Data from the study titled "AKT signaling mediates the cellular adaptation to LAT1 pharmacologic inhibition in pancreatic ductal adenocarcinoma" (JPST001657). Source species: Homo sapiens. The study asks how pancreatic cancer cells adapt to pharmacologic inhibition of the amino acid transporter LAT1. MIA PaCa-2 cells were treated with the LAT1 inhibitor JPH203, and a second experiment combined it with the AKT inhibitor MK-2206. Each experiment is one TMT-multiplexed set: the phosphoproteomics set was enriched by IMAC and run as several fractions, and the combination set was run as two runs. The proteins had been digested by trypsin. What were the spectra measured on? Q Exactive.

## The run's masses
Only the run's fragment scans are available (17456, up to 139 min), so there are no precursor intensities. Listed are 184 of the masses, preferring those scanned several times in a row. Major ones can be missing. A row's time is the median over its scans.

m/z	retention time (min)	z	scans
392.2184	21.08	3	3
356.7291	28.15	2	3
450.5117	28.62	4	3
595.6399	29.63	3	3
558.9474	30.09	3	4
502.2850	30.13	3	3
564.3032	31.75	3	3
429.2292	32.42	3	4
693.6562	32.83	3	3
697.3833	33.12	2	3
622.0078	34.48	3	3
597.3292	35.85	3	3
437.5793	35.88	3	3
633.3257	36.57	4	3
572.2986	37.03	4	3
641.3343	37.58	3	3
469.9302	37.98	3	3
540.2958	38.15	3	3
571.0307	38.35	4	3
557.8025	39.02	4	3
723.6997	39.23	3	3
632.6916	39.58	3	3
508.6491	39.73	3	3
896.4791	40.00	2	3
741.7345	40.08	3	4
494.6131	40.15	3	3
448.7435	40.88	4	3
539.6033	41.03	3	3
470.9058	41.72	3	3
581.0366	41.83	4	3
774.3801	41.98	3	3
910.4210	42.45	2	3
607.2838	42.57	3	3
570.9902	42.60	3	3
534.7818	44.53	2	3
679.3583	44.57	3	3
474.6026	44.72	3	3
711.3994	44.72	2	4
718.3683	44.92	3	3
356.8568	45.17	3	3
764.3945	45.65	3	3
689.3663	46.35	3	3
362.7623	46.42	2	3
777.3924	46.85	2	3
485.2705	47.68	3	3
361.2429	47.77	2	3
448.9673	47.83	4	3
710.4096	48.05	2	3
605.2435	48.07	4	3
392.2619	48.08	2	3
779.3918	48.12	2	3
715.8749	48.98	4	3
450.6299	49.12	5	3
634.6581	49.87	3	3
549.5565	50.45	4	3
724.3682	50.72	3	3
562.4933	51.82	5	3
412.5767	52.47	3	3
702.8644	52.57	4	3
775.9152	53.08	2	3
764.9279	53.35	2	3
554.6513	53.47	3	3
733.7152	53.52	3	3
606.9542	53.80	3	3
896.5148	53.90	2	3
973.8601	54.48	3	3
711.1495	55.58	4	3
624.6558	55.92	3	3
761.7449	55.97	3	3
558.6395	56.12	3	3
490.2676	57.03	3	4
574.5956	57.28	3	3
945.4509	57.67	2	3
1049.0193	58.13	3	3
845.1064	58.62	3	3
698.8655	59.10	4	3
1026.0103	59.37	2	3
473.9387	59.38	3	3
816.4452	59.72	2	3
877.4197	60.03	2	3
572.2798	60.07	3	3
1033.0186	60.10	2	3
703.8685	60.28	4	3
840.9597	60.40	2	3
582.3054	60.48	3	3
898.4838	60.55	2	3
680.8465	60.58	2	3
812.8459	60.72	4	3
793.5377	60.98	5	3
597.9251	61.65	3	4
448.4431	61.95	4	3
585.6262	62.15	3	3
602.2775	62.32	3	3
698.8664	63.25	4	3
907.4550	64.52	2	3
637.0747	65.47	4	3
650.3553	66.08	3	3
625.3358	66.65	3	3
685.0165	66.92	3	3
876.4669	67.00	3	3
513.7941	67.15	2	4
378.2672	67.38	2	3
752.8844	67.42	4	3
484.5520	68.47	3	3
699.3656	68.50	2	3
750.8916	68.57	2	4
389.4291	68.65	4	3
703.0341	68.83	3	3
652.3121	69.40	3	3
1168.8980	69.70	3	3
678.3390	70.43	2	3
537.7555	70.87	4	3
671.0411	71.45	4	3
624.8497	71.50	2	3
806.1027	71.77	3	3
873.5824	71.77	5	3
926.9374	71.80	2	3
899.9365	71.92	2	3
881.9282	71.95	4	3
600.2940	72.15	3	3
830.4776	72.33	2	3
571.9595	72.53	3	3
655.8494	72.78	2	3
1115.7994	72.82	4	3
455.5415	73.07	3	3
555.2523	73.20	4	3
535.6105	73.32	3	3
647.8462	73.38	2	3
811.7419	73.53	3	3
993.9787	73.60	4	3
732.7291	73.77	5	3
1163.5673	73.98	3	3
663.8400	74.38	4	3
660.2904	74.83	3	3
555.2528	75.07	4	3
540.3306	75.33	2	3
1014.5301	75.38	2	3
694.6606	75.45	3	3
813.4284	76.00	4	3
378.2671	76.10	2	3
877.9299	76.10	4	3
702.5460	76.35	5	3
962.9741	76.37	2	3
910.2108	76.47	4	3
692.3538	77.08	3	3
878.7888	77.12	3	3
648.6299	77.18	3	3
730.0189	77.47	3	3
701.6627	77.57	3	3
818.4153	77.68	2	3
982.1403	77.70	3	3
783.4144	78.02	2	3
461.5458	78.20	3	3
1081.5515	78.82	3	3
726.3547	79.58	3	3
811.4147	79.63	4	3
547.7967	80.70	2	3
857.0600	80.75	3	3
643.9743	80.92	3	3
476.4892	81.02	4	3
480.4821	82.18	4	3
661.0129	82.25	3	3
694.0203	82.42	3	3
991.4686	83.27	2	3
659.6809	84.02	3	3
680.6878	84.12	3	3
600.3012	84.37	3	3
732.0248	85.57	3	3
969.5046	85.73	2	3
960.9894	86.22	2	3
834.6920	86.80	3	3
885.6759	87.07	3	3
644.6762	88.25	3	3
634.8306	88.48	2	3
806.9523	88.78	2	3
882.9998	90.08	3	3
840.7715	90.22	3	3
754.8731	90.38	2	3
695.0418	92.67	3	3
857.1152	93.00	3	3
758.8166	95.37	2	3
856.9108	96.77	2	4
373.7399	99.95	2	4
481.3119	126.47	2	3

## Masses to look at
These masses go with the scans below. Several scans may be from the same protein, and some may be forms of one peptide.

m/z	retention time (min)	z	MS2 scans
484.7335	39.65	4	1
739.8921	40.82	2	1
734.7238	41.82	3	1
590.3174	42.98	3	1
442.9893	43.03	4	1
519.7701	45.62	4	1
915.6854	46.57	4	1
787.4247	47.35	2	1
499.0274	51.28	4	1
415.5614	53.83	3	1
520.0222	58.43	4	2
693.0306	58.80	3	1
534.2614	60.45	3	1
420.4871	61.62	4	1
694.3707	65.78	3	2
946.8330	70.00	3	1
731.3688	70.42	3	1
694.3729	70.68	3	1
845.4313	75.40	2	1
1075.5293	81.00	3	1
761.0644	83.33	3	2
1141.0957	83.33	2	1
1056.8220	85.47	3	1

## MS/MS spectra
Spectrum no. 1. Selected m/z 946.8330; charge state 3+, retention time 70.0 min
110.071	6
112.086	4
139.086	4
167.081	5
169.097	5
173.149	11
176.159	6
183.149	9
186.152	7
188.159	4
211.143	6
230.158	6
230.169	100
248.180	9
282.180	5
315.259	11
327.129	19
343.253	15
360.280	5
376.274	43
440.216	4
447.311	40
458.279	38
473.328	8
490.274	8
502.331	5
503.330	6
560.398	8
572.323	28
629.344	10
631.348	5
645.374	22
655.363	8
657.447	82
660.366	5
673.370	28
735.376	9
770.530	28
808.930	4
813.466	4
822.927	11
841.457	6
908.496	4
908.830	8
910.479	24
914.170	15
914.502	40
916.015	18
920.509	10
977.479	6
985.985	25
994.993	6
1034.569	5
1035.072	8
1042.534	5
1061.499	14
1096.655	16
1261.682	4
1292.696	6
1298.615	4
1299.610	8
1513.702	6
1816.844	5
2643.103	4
ID: (+229.16)-LDNTPAS(+79.97)PPRSPAEPNDIPIAK(+229.16)
Probability correct: 0.98
Ion assignments:
112.086,imm. R-NH3
169.097,int. PA
183.149,int. IP-CO
211.143,int. IP
230.169,cleaved tag
282.180,int. PIA
315.259,a1
327.129,int. PND
343.253,b1
376.274,y1
440.216,int. PNDI
447.311,y2
458.279,b2
560.398,y3
572.323,b3
645.374,a4
655.363,b4-H2O
657.447,y4
673.370,b4
770.530,y5
813.466,a6
822.927,b14-H3PO4(2+)
841.457,b6
910.479,b7-H3PO4
914.170,precursor-H3PO4(3+)
914.502,precursor-H3PO4(3+) M+1
916.015,y15(2+)
985.985,b17-H3PO4(2+)
1034.569,y18-H3PO4(2+)
1035.072,y18-H3PO4(2+) M+1
1042.534,b18-H3PO4(2+)
1096.655,y8

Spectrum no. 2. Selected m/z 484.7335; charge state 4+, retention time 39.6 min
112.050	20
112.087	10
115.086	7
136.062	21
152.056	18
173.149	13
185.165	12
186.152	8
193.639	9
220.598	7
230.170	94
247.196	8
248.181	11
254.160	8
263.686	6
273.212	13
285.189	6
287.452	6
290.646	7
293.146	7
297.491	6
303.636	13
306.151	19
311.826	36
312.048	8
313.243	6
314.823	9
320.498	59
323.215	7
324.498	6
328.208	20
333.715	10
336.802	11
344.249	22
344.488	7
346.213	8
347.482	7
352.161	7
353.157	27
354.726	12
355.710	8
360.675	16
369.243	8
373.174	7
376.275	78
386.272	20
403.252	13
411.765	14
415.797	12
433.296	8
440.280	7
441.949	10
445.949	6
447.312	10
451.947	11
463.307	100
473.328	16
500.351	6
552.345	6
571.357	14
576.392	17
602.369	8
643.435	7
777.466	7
ID: unassigned

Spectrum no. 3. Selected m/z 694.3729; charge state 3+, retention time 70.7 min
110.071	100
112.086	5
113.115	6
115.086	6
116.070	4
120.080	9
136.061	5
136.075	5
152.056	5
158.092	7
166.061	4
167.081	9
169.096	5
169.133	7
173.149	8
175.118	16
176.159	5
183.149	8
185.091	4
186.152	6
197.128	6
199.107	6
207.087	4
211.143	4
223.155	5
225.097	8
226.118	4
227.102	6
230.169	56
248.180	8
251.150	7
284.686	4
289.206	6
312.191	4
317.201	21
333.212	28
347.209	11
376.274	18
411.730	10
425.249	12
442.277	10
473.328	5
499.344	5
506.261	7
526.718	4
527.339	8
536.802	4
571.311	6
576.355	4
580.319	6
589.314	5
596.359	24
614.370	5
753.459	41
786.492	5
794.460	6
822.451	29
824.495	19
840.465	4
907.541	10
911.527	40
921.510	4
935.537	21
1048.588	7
ID: (+229.16)-SPIS(+79.97)PELHSAPLTPVAR
Probability correct: 0.99
Ion assignments:
110.071,imm. H
112.086,imm. R-NH3
158.092,y1-NH3
169.096,int. AP
169.133,int. PV-CO
175.118,y1
183.149,int. PI-CO
197.128,int. PV
199.107,int. TP
207.087,int. HS-H2O
211.143,int. PI
223.155,int. LH-CO
225.097,int. HS
227.102,int. PE
230.169,cleaved tag
251.150,int. LH
289.206,a1
312.191,int. PLT
317.201,b1
425.249,y4-NH3
442.277,y4
499.344,a3
527.339,b3
536.802,b8-H3PO4(2+)
580.319,b9-H3PO4(2+)
596.359,b4-H3PO4
753.459,y7
822.451,b6-H3PO4
824.495,y8
911.527,y9
935.537,b7-H3PO4
1048.588,y10

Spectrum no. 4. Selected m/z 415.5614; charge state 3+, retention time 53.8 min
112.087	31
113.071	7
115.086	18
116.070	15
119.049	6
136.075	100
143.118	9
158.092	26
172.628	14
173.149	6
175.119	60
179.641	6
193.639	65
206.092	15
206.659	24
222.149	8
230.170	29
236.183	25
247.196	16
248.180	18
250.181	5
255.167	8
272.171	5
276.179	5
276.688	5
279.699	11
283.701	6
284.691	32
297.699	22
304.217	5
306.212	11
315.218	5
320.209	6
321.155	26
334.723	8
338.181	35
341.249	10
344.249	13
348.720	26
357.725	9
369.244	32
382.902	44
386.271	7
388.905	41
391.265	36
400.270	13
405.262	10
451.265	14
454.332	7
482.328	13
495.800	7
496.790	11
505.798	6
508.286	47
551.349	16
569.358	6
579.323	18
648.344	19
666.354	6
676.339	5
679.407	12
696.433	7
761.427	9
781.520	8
ID: (+229.16)-RLS(+79.97)AGLYR
Probability correct: 0.99
Ion assignments:
112.087,imm. R-NH3
136.075,imm. Y
158.092,y1-NH3
175.119,y1
193.639,b1(2+)
230.170,cleaved tag
250.181,b2(2+)
284.691,b3-H3PO4(2+)
320.209,b4-H3PO4(2+)
321.155,y2-NH3
338.181,y2
348.720,b5-H3PO4(2+)
382.902,precursor-H3PO4(3+)
386.271,b1
405.262,b6-H3PO4(2+)
451.265,y3
482.328,b2-NH3
508.286,y4
579.323,y5
648.344,b3-H2O
666.354,b3
696.433,b5-H3PO4
761.427,y7-H3PO4

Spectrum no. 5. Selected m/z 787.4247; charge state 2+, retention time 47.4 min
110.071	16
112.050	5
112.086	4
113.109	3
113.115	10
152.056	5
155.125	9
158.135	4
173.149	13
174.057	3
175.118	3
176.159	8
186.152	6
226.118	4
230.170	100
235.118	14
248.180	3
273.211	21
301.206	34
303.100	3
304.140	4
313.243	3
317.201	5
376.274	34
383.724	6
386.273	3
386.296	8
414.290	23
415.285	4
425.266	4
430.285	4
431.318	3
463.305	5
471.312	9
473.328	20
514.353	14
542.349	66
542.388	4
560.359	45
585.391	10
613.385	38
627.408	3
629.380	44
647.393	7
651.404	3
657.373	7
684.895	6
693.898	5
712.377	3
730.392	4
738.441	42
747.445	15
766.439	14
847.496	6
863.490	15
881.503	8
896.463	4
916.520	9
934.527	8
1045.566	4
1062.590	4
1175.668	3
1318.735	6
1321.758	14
ID: (+229.16)-ALQAPHS(+79.97)PSK(+229.16)
Probability correct: 0.90
Ion assignments:
110.071,imm. H
230.170,cleaved tag
235.118,int. PH
273.211,a1
301.206,b1
376.274,y1
383.724,y5-H3PO4(2+)
386.296,a2
414.290,b2
463.305,y2
514.353,a3
542.349,b3
560.359,y3
585.391,a4
613.385,b4
629.380,y4-H3PO4
738.441,precursor-H3PO4(2+)
766.439,y5-H3PO4
847.496,b6
863.490,y6-H3PO4
916.520,b7-H3PO4
934.527,y7-H3PO4
1062.590,y8-H3PO4
1175.668,y9-H3PO4

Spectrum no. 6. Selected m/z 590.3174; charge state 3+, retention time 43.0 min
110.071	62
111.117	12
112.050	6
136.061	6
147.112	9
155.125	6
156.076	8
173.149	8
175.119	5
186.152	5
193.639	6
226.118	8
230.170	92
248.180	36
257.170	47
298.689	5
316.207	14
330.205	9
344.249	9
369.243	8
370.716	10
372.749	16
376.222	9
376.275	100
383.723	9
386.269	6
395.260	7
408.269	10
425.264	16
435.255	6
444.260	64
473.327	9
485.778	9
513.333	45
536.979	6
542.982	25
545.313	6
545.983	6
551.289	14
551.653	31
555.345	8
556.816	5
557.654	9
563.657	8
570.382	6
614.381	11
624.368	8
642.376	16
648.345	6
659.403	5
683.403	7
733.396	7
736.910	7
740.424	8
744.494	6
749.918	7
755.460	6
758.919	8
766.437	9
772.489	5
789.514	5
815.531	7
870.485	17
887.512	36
ID: (+229.16)-RVSSLDT(+79.97)STHK(+229.16)
Probability correct: 0.60
Next best: (+229.16)-RVSSLDTS(+79.97)THK(+229.16), probability 0.30; (+229.16)-RVSSLDTST(+79.97)HK(+229.16), probability 0.10
Localization is not certain.
Ion assignments (first sequence):
110.071,imm. H
193.639,b1(2+)
230.170,cleaved tag
257.170,y2(2+)
298.689,y3-H2O(2+)
330.205,b4(2+)
376.275,y1
386.269,b1
435.255,b6-H2O(2+)
444.260,b6(2+)
485.778,b7-H3PO4(2+)
513.333,y2
555.345,b3-NH3
557.654,precursor-H3PO4(3+)
614.381,y3
642.376,b4-NH3
648.345,b10-H3PO4(2+)
659.403,b4
683.403,y4-H2O
744.494,a5
755.460,b5-NH3
772.489,b5
870.485,b6-NH3
887.512,b6

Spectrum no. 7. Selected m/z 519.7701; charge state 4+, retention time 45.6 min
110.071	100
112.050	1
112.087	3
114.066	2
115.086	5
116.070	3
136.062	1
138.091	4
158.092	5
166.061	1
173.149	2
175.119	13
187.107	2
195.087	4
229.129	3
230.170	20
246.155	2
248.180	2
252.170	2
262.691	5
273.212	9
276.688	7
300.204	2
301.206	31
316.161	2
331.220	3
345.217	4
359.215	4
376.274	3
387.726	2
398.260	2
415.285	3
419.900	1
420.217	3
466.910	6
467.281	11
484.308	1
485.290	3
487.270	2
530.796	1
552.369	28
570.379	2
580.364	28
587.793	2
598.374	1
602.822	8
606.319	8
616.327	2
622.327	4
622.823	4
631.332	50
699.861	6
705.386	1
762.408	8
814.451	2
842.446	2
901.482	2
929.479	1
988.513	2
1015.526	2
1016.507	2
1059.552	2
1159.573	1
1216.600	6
ID: no reliable match

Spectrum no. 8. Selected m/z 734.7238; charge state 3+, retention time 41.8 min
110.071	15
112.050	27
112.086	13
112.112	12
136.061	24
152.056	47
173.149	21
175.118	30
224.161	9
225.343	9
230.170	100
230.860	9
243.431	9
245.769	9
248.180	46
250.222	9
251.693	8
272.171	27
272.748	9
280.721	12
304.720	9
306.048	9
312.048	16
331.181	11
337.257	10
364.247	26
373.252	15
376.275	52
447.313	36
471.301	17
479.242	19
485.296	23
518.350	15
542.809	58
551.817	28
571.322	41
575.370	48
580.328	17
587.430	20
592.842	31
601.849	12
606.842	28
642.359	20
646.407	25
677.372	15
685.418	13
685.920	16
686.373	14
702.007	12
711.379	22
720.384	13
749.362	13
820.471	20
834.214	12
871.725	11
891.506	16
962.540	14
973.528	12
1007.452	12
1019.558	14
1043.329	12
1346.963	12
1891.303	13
ID: (+229.16)-K(+229.16)AS(+79.97)GGQDGAASSAGAAK(+229.16) via the M+1 peak
Probability correct: 0.99
Ion assignments:
224.161,y2(2+)
230.170,cleaved tag
364.247,b3-H3PO4(2+)
376.275,y1
447.313,y2
485.296,b6-H3PO4(2+)
518.350,y3
542.809,b7-H3PO4(2+)
571.322,b8-H3PO4(2+)
575.370,y4
587.430,b1
606.842,b9-H3PO4(2+)
642.359,b10-H3PO4(2+)
646.407,y5
820.471,y7
891.506,y8
962.540,y9
1019.558,y10

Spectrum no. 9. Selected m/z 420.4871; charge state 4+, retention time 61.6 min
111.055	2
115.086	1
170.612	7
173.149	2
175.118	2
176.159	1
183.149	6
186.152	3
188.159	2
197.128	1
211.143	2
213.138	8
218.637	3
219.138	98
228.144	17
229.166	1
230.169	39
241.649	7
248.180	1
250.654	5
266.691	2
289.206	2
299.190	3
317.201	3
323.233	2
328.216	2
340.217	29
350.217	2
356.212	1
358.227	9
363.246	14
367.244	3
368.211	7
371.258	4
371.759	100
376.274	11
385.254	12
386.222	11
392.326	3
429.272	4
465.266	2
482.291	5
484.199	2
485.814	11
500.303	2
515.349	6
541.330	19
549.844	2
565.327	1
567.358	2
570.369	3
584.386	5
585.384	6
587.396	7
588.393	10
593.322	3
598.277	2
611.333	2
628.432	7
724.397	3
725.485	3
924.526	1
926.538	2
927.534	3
ID: (+229.16)-SS(+79.97)PQLDPLRK(+229.16)
Probability correct: 0.95
Ion assignments:
230.169,cleaved tag
266.691,y2(2+)
289.206,a1
317.201,b1
323.233,y3(2+)
363.246,y4-NH3(2+)
367.244,int. PLR
371.759,y4(2+)
376.274,y1
386.222,b2-H3PO4
429.272,y5(2+)
484.199,b2
485.814,y6(2+)
515.349,y2-NH3
541.330,y7-NH3(2+)
549.844,y7(2+)
611.333,b4-H3PO4
628.432,y3-NH3
725.485,y4-NH3

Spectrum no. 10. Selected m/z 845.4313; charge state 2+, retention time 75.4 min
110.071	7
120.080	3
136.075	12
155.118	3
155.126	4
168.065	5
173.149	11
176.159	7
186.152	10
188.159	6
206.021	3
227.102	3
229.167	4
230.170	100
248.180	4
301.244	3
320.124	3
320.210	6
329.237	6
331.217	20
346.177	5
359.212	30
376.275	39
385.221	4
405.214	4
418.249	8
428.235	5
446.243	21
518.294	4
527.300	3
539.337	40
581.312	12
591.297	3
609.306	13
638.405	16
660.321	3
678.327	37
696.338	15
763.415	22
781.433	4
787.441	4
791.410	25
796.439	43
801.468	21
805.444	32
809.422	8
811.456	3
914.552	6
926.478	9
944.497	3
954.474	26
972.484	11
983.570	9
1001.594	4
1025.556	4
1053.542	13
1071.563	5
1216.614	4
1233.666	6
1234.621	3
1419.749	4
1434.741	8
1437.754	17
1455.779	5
ID: (+229.16)-ESYS(+79.97)IYVYK(+229.16)
Probability correct: 0.99
Ion assignments:
136.075,imm. Y
230.170,cleaved tag
331.217,a1
359.212,b1
376.275,y1
418.249,a2
428.235,b2-H2O
446.243,b2
539.337,y2
581.312,a3
591.297,b3-H2O
609.306,b3
638.405,y3
678.327,b4-H3PO4
791.410,b5-H3PO4
796.439,precursor-H3PO4(2+)
801.468,y4
914.552,y5
954.474,b6-H3PO4
983.570,y6-H3PO4
1053.542,b7-H3PO4
1216.614,b8-H3PO4
1233.666,y8-H3PO4

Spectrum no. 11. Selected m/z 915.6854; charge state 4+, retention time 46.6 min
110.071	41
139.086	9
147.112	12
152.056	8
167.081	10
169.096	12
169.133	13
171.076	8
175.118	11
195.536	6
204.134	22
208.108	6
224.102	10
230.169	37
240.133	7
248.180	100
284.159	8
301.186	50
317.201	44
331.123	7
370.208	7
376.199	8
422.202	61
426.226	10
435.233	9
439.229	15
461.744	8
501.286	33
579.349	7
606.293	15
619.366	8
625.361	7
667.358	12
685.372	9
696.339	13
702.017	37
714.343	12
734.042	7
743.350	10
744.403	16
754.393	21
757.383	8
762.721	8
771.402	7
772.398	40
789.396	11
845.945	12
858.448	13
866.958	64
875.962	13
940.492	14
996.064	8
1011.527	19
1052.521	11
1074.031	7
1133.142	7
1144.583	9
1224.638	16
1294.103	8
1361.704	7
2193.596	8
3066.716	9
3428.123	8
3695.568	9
ID: (+229.16)-SPSPSSPAAVNHHSSSDIS(+79.97)PVSNESTSSSPGK(+229.16)
Probability correct: 0.25
Next best: (+229.16)-SPSPSSPAAVNHHSSSDISPVSNESTSSS(+79.97)PGK(+229.16), probability 0.20; (+229.16)-SPSPSSPAAVNHHS(+79.97)SSDISPVSNESTSSSPGK(+229.16), probability 0.10; (+229.16)-SPSPSSPAAVNHHSSS(+79.97)DISPVSNESTSSSPGK(+229.16), probability 0.05; another sequence or form, probability 0.40
Localization is not certain.
Ion assignments (first sequence):
110.071,imm. H
230.169,cleaved tag
240.133,int. PAA
284.159,int. PVS
317.201,b1
331.123,int. SNE
501.286,b3
667.358,b5-H2O
685.372,b5
696.339,y12-NH3(2+)
744.403,a6
754.393,b6-H2O
772.398,b6
940.492,b8
1011.527,b9
1224.638,b11
1361.704,b12

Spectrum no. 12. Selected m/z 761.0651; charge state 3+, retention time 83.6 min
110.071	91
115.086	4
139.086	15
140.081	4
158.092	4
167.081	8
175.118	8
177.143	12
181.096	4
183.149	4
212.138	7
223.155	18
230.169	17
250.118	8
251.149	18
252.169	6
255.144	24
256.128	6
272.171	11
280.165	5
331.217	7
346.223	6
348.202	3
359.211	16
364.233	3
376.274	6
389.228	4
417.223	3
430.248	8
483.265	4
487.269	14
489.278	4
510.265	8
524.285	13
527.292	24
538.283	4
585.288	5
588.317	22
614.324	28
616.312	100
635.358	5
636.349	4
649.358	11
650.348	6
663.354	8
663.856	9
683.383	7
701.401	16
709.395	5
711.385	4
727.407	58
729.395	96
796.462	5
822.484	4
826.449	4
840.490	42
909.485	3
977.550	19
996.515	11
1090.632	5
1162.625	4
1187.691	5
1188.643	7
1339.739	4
ID: (+229.16)-EAGELPTS(+79.97)PLHLLSPGTPR
Probability correct: 0.70
Next best: (+229.16)-EAGELPT(+79.97)SPLHLLSPGTPR, probability 0.25
Localization is not certain.
Ion assignments (first sequence):
110.071,imm. H
158.092,y1-NH3
175.118,y1
223.155,int. LH-CO
230.169,cleaved tag
251.149,int. LH
255.144,y2-NH3
256.128,int. PGT
272.171,y2
331.217,a1
348.202,int. PLH
359.211,b1
364.233,int. LHL
430.248,b2
487.269,b3
489.278,y9(2+)
510.265,y5-NH3
527.292,y5
588.317,a4
614.324,y6
616.312,b4
701.401,a5
709.395,y7-H2O
711.385,b5-H2O
727.407,y7
729.395,b5
822.484,y8-H2O
826.449,b6
840.490,y8
909.485,b7-H2O
977.550,y9
996.515,b8-H3PO4
1090.632,y10
1187.691,y11

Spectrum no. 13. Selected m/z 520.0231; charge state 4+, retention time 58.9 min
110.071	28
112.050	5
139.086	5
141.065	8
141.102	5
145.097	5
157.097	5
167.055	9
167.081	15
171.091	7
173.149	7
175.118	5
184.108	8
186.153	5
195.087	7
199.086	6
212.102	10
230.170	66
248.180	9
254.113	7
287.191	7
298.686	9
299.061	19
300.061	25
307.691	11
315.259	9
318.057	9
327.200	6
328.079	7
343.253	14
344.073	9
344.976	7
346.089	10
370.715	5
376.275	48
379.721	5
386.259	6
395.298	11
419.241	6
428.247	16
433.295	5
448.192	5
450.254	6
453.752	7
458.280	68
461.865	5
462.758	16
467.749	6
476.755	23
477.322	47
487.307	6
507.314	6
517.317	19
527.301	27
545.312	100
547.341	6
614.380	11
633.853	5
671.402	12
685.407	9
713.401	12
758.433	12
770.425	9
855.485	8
ID: (+229.16)-LDSPAGTALS(+79.97)PSGHTK(+229.16)
Probability correct: 0.95
Ion assignments:
110.071,imm. H
195.087,int. GH
230.170,cleaved tag
298.686,y3-H2O(2+)
307.691,y3(2+)
315.259,a1
327.200,y4-H2O(2+)
343.253,b1
370.715,y5-H2O(2+)
376.275,y1
379.721,y5(2+)
419.241,y6-H2O(2+)
428.247,y6(2+)
458.280,b2
462.758,y7-H3PO4(2+)
477.322,y2
517.317,a3
527.301,b3-H2O
545.312,b3
614.380,y3
633.853,y11-H3PO4(2+)
671.402,y4
685.407,a5
713.401,b5
758.433,y5
770.425,b6
855.485,y6

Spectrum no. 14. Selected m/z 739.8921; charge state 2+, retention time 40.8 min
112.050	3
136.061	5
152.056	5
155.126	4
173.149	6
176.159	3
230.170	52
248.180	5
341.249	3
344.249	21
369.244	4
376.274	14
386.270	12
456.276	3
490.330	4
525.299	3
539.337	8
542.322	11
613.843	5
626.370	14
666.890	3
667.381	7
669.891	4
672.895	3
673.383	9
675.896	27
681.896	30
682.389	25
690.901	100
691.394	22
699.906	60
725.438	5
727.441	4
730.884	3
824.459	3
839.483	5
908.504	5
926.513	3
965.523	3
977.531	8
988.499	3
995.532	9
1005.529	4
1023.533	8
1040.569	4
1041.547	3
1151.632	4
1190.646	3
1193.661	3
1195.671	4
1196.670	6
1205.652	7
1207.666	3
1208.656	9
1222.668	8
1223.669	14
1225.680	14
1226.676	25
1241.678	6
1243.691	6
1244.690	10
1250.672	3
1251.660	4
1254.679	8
ID: (+229.16)-RSS(+79.97)NVSYK(+229.16)
Probability correct: 0.90
Next best: (+229.16)-RS(+79.97)SNVSYK(+229.16), probability 0.10
Localization is not certain.
Ion assignments (first sequence):
230.170,cleaved tag
376.274,y1
386.270,b1
456.276,b2-NH3
539.337,y2
542.322,b3-H3PO4
626.370,y3
690.901,precursor-H3PO4(2+)
725.438,y4
730.884,precursor-H2O(2+)
839.483,y5
908.504,y6-H3PO4
995.532,y7-H3PO4
1005.529,b7-H3PO4

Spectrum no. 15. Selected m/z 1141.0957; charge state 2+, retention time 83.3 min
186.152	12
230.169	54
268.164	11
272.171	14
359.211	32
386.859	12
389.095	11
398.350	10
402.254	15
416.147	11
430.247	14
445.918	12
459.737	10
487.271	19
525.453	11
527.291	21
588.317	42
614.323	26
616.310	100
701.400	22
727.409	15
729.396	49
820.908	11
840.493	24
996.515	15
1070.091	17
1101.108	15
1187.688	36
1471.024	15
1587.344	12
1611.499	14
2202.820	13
ID: (+229.16)-EAGELPTS(+79.97)PLHLLSPGTPR
Probability correct: 0.95
Next best: (+229.16)-EAGELPT(+79.97)SPLHLLSPGTPR, probability 0.05
Localization is not certain.
Ion assignments (first sequence):
230.169,cleaved tag
272.171,y2
359.211,b1
402.254,a2
430.247,b2
487.271,b3
527.291,y5
588.317,a4
614.323,y6
616.310,b4
701.400,a5
727.409,y7
729.396,b5
840.493,y8
996.515,b8-H3PO4
1187.688,y11

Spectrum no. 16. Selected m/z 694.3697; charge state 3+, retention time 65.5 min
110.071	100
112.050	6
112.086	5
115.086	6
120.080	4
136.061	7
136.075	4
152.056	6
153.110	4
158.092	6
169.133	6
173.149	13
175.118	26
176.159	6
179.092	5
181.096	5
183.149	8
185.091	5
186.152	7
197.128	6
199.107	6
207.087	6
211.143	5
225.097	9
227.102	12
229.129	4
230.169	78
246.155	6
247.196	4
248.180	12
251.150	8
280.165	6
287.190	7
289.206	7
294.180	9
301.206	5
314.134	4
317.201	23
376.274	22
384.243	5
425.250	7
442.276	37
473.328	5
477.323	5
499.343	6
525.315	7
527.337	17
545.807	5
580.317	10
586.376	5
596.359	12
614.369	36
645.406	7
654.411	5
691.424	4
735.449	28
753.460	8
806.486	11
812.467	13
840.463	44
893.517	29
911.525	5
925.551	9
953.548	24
Same precursor as scan 3, but 5 min earlier. A modification may sit on another residue here, which would move the fragments between the two sites. The peaks in common include that scan's b1, b3, y1 and y4.
ID: (+229.16)-SPISPELHSAPLT(+79.97)PVAR
Probability correct: 0.90
Next best: (+229.16)-SPISPELHS(+79.97)APLTPVAR, probability 0.05
Localization is not certain.
Ion assignments (first sequence):
110.071,imm. H
112.086,imm. R-NH3
158.092,y1-NH3
169.133,int. PV-CO
175.118,y1
183.149,int. PI-CO
185.091,int. SP
197.128,int. PV
199.107,int. PE-CO
207.087,int. HS-H2O
211.143,int. PI
225.097,int. HS
227.102,int. PE
229.129,y2-NH3
230.169,cleaved tag
246.155,y2
251.150,int. LH
289.206,a1
314.134,int. SPE
317.201,b1
425.250,y4-NH3
442.276,y4
499.343,a3
525.315,y5-H3PO4
527.337,b3
545.807,b8(2+)
580.317,b9-H2O(2+)
586.376,a4
596.359,b4-H2O
614.369,b4
735.449,y7-H3PO4
806.486,y8-H3PO4
812.467,a6
840.463,b6
893.517,y9-H3PO4
925.551,a7
953.548,b7

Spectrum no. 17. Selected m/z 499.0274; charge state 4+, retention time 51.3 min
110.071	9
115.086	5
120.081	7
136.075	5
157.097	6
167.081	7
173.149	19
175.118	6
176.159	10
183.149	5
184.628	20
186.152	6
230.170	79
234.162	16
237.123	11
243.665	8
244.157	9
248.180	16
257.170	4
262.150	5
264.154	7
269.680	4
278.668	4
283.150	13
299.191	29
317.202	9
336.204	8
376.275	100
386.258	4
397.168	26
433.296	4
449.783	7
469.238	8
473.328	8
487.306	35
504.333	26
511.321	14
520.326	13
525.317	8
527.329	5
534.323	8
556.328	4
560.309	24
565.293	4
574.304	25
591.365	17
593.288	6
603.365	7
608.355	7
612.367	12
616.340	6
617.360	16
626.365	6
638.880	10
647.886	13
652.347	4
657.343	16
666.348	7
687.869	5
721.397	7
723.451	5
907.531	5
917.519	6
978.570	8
ID: (+229.16)-S(+79.97)PVSTRPLPSASQK(+229.16)
Probability correct: 0.95
Ion assignments:
230.170,cleaved tag
244.157,y2-NH3(2+)
376.275,y1
397.168,b1
469.238,b6(2+)
487.306,y2-NH3
504.333,y2
525.317,b8-H3PO4(2+)
565.293,a3
574.304,b8(2+)
591.365,y3
593.288,b3
617.360,b10-H3PO4(2+)
657.343,b10-H2O(2+)
666.348,b10(2+)

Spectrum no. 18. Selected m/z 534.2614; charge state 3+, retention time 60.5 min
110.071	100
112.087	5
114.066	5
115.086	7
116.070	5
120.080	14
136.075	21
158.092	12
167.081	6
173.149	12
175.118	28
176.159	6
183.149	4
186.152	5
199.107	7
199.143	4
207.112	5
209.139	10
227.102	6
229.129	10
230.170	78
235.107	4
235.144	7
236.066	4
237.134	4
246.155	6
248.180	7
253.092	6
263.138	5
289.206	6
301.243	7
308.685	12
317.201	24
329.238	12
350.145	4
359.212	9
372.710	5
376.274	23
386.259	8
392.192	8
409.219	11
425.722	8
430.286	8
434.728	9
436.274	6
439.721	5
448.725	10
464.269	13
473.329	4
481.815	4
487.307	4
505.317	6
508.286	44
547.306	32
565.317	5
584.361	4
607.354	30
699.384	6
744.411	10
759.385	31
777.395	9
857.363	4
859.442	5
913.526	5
ID: (+229.16)-SFT(+79.97)PDHVVYAR
Probability correct: 0.99
Ion assignments:
110.071,imm. H
112.087,imm. R-NH3
120.080,imm. F
136.075,imm. Y
158.092,y1-NH3
175.118,y1
199.143,int. VV
207.112,int. YA-CO
209.139,int. HV-CO
229.129,y2-NH3
230.170,cleaved tag
235.107,int. YA
235.144,int. VY-CO
237.134,int. HV
246.155,y2
253.092,int. DH
263.138,int. VY
289.206,a1
317.201,b1
350.145,int. PDH
372.710,y6(2+)
392.192,y3-NH3
409.219,y3
436.274,a2
448.725,b6-H3PO4(2+)
464.269,b2
508.286,y4
547.306,b3-H3PO4
607.354,y5
744.411,y6
759.385,b5-H3PO4
857.363,b5
859.442,y7

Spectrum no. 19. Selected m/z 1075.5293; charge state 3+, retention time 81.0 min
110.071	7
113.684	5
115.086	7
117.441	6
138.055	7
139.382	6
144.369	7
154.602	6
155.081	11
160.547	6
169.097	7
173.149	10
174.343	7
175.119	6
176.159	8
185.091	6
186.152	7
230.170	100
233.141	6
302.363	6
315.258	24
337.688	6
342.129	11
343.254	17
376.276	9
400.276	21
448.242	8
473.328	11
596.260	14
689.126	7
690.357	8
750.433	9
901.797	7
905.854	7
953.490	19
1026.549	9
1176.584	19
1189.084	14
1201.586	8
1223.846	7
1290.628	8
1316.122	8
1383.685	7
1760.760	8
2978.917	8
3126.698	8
ID: (+229.16)-IGPPSS(+79.97)PSATDK(+229.16)EENPAVLAENC(+57.02)FR
Probability correct: 0.80
Next best: (+229.16)-IGPPS(+79.97)SPSATDK(+229.16)EENPAVLAENC(+57.02)FR, probability 0.10
Localization is not certain.
Ion assignments (first sequence):
175.119,y1
230.170,cleaved tag
315.258,a1
343.254,b1
400.276,b2
596.260,y4
750.433,b6-H3PO4
953.490,y14(2+)
1176.584,y10
1189.084,y19(2+)
1290.628,y11

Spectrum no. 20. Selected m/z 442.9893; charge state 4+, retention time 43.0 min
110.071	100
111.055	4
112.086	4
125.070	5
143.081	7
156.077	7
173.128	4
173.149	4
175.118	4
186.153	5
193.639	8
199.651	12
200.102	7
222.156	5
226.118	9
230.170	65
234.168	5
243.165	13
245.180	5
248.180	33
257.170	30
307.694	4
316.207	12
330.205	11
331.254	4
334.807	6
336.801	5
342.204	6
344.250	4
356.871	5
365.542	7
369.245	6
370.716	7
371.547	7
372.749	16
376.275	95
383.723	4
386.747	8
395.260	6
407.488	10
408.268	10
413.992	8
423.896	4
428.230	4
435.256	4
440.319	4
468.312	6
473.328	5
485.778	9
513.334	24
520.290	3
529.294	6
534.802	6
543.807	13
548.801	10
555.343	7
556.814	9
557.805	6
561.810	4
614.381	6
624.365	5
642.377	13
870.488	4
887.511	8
ID: (+229.16)-RVSSLDTS(+79.97)THK(+229.16)
Probability correct: 0.55
Next best: (+229.16)-RVSSLDT(+79.97)STHK(+229.16), probability 0.45
Localization is not certain.
Ion assignments (first sequence):
110.071,imm. H
112.086,imm. R-NH3
193.639,b1(2+)
230.170,cleaved tag
234.168,b2-H2O(2+)
257.170,y2(2+)
307.694,y3(2+)
330.205,b4(2+)
342.204,y4-H3PO4(2+)
376.275,y1
386.747,b5(2+)
435.256,b6-H2O(2+)
468.312,b2-NH3
485.778,b7-H2O(2+)
513.334,y2
529.294,b8-H3PO4(2+)
555.343,b3-NH3
614.381,y3
642.377,b4-NH3
870.488,b6-NH3
887.511,b6

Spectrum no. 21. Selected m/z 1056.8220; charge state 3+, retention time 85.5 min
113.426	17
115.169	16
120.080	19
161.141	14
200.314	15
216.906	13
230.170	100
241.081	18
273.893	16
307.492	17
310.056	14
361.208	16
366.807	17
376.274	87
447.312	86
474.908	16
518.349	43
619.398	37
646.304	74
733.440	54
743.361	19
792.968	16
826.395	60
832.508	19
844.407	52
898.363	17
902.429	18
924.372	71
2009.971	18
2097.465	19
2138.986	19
ID: (+229.16)-MSES(+79.97)PTPC(+57.02)SGSSFEETEALVNTAAK(+229.16)
Probability correct: 0.85
Next best: (+229.16)-MS(+79.97)ESPTPC(+57.02)SGSSFEETEALVNTAAK(+229.16), probability 0.05
Localization is not certain.
Ion assignments (first sequence):
120.080,imm. F
230.170,cleaved tag
361.208,b1
376.274,y1
447.312,y2
518.349,y3
619.398,y4
646.304,b4-H3PO4
733.440,y5
743.361,b5-H3PO4
832.508,y6
844.407,b6-H3PO4
924.372,b6-H2O

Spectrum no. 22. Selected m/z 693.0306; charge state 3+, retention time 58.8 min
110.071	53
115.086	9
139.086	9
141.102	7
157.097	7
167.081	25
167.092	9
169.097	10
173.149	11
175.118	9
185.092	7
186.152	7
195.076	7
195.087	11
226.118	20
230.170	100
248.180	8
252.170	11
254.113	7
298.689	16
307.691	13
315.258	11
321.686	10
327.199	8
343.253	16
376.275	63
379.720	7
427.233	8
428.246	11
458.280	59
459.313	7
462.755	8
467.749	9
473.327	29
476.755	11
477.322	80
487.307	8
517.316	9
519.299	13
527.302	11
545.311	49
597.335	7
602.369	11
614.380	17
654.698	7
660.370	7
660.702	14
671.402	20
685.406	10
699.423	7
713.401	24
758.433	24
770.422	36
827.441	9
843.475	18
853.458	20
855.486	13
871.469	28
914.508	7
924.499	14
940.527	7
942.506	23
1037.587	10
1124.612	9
Same neutral mass as scan 13, in a different charge state and at about the same time. The peaks in common include that scan's y2, y3, y3(2+), y4, y5, y5(2+), y6 and y6(2+).
ID: (+229.16)-LDSPAGTALS(+79.97)PSGHTK(+229.16)
Probability correct: 0.99
Ion assignments:
110.071,imm. H
141.102,int. PA-CO
157.097,int. SP-CO
167.081,int. SP-H2O
167.092,int. GH-CO
169.097,int. PA
185.092,int. SP
195.087,int. GH
226.118,int. PAG
230.170,cleaved tag
298.689,y3-H2O(2+)
307.691,y3(2+)
315.258,a1
327.199,y4-H2O(2+)
343.253,b1
376.275,y1
379.720,y5(2+)
428.246,y6(2+)
458.280,b2
459.313,y2-H2O
462.755,y7-H3PO4(2+)
477.322,y2
517.316,a3
519.299,y8-H3PO4(2+)
527.302,b3-H2O
545.311,b3
614.380,y3
660.370,precursor-H3PO4(3+)
660.702,precursor-H3PO4(3+) M+1
671.402,y4
685.406,a5
713.401,b5
758.433,y5
770.422,b6
843.475,a7
853.458,b7-H2O
855.486,y6
871.469,b7
914.508,a8
924.499,b8-H2O
942.506,b8
1037.587,b9-H2O
1124.612,b10-H3PO4

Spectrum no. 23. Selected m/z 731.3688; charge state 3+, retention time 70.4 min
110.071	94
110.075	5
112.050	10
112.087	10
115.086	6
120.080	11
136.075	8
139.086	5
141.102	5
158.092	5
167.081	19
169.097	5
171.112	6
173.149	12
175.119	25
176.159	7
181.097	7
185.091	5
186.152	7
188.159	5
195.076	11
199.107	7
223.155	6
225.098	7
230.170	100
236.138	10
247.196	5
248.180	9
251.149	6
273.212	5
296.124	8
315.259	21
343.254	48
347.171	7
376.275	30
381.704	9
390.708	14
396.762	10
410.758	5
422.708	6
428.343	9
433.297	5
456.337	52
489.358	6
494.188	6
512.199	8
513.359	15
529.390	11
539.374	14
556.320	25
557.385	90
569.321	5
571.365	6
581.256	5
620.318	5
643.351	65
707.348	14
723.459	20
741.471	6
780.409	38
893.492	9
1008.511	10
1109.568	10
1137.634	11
ID: (+229.16)-LLTPSPTT(+79.97)DLHSGLQM(+15.99)R
Probability correct: 0.40
Next best: (+229.16)-LLTPS(+79.97)PTTDLHSGLQM(+15.99)R, probability 0.35; (+229.16)-LLTPSPT(+79.97)TDLHSGLQM(+15.99)R, probability 0.20
Localization is not certain.
Ion assignments (first sequence):
110.071,imm. H
112.087,imm. R-NH3
158.092,y1-NH3
167.081,int. PS-H2O
171.112,int. GL
175.119,y1
181.097,int. TP-H2O
185.091,int. PS
199.107,int. TP
223.155,int. LH-CO
225.098,int. HS
230.170,cleaved tag
251.149,int. LH
315.259,a1
343.254,b1
390.708,y7-CH4SO(2+)
422.708,y7(2+)
428.343,a2
456.337,b2
529.390,a3
539.374,b3-H2O
556.320,y5-CH4SO
557.385,b3
620.318,y5
643.351,y6-CH4SO
707.348,y6
723.459,b5-H2O
741.471,b5
780.409,y7-CH4SO
893.492,y8-CH4SO
1137.634,b9-H3PO4

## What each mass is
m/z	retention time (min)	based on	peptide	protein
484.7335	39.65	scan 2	unlabelled	-
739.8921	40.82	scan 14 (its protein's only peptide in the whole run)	(+229.16)-RSS(+79.97)NVSYK(+229.16) (site uncertain)	IGF2R (rests on one peptide)
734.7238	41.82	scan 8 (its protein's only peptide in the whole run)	(+229.16)-K(+229.16)AS(+79.97)GGQDGAASSAGAAK(+229.16) via the M+1 peak	URB1 (rests on one peptide)
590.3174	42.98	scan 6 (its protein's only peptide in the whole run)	(+229.16)-RVSSLDT(+79.97)STHK(+229.16) (site uncertain)	DDX50 (rests on one peptide)
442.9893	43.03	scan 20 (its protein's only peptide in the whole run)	(+229.16)-RVSSLDTS(+79.97)THK(+229.16) (site uncertain)	DDX50 (rests on one peptide)
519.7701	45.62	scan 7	unlabelled	-
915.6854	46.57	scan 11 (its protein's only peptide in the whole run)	(+229.16)-SPSPSSPAAVNHHSSSDIS(+79.97)PVSNESTSSSPGK(+229.16) (only a guess)	PEX14, if the peptide is right (rests on one peptide)
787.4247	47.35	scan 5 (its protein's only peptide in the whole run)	(+229.16)-ALQAPHS(+79.97)PSK(+229.16)	PBXIP1 (rests on one peptide)
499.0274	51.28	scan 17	(+229.16)-S(+79.97)PVSTRPLPSASQK(+229.16)	LSM14A
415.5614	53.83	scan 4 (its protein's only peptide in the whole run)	(+229.16)-RLS(+79.97)AGLYR	NAB1 (rests on one peptide)
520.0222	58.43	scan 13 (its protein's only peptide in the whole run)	(+229.16)-LDSPAGTALS(+79.97)PSGHTK(+229.16)	PYCR1 (rests on one peptide)
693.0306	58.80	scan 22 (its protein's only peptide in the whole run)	(+229.16)-LDSPAGTALS(+79.97)PSGHTK(+229.16)	PYCR1 (rests on one peptide)
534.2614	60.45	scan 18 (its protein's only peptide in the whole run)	(+229.16)-SFT(+79.97)PDHVVYAR	CAVIN1 (rests on one peptide)
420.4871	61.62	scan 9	(+229.16)-SS(+79.97)PQLDPLRK(+229.16)	LSM14A
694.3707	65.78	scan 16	(+229.16)-SPISPELHSAPLT(+79.97)PVAR (site uncertain)	KANSL1
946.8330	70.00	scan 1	(+229.16)-LDNTPAS(+79.97)PPRSPAEPNDIPIAK(+229.16)	TACC2
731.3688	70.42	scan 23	(+229.16)-LLTPSPTT(+79.97)DLHSGLQM(+15.99)R (site uncertain)	PLEKHA4
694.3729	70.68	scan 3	(+229.16)-SPIS(+79.97)PELHSAPLTPVAR	KANSL1
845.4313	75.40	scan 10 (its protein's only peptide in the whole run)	(+229.16)-ESYS(+79.97)IYVYK(+229.16)	H2BC26 (or a close relative) (rests on one peptide)
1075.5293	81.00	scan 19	(+229.16)-IGPPSS(+79.97)PSATDK(+229.16)EENPAVLAENC(+57.02)FR (site uncertain)	EFR3A
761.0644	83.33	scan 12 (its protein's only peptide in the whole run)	(+229.16)-EAGELPTS(+79.97)PLHLLSPGTPR (site uncertain)	L3MBTL2 (rests on one peptide)
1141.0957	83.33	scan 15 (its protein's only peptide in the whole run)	(+229.16)-EAGELPTS(+79.97)PLHLLSPGTPR (site uncertain)	L3MBTL2 (rests on one peptide)
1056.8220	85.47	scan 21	(+229.16)-MSES(+79.97)PTPC(+57.02)SGSSFEETEALVNTAAK(+229.16) (site uncertain)	TACC2

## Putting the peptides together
- Scans 1 and 21: 2 peptides of Transforming acidic coiled-coil-containing protein 2 (TACC2, O95359). These scans cover residues 2311-2332 and 2566-2590 of its 2948 residues.
- Scans 9 and 17: 2 peptides of Protein LSM14 homolog A (LSM14A, Q8ND56). These scans cover residues 182-191 and 216-229 of its 463 residues.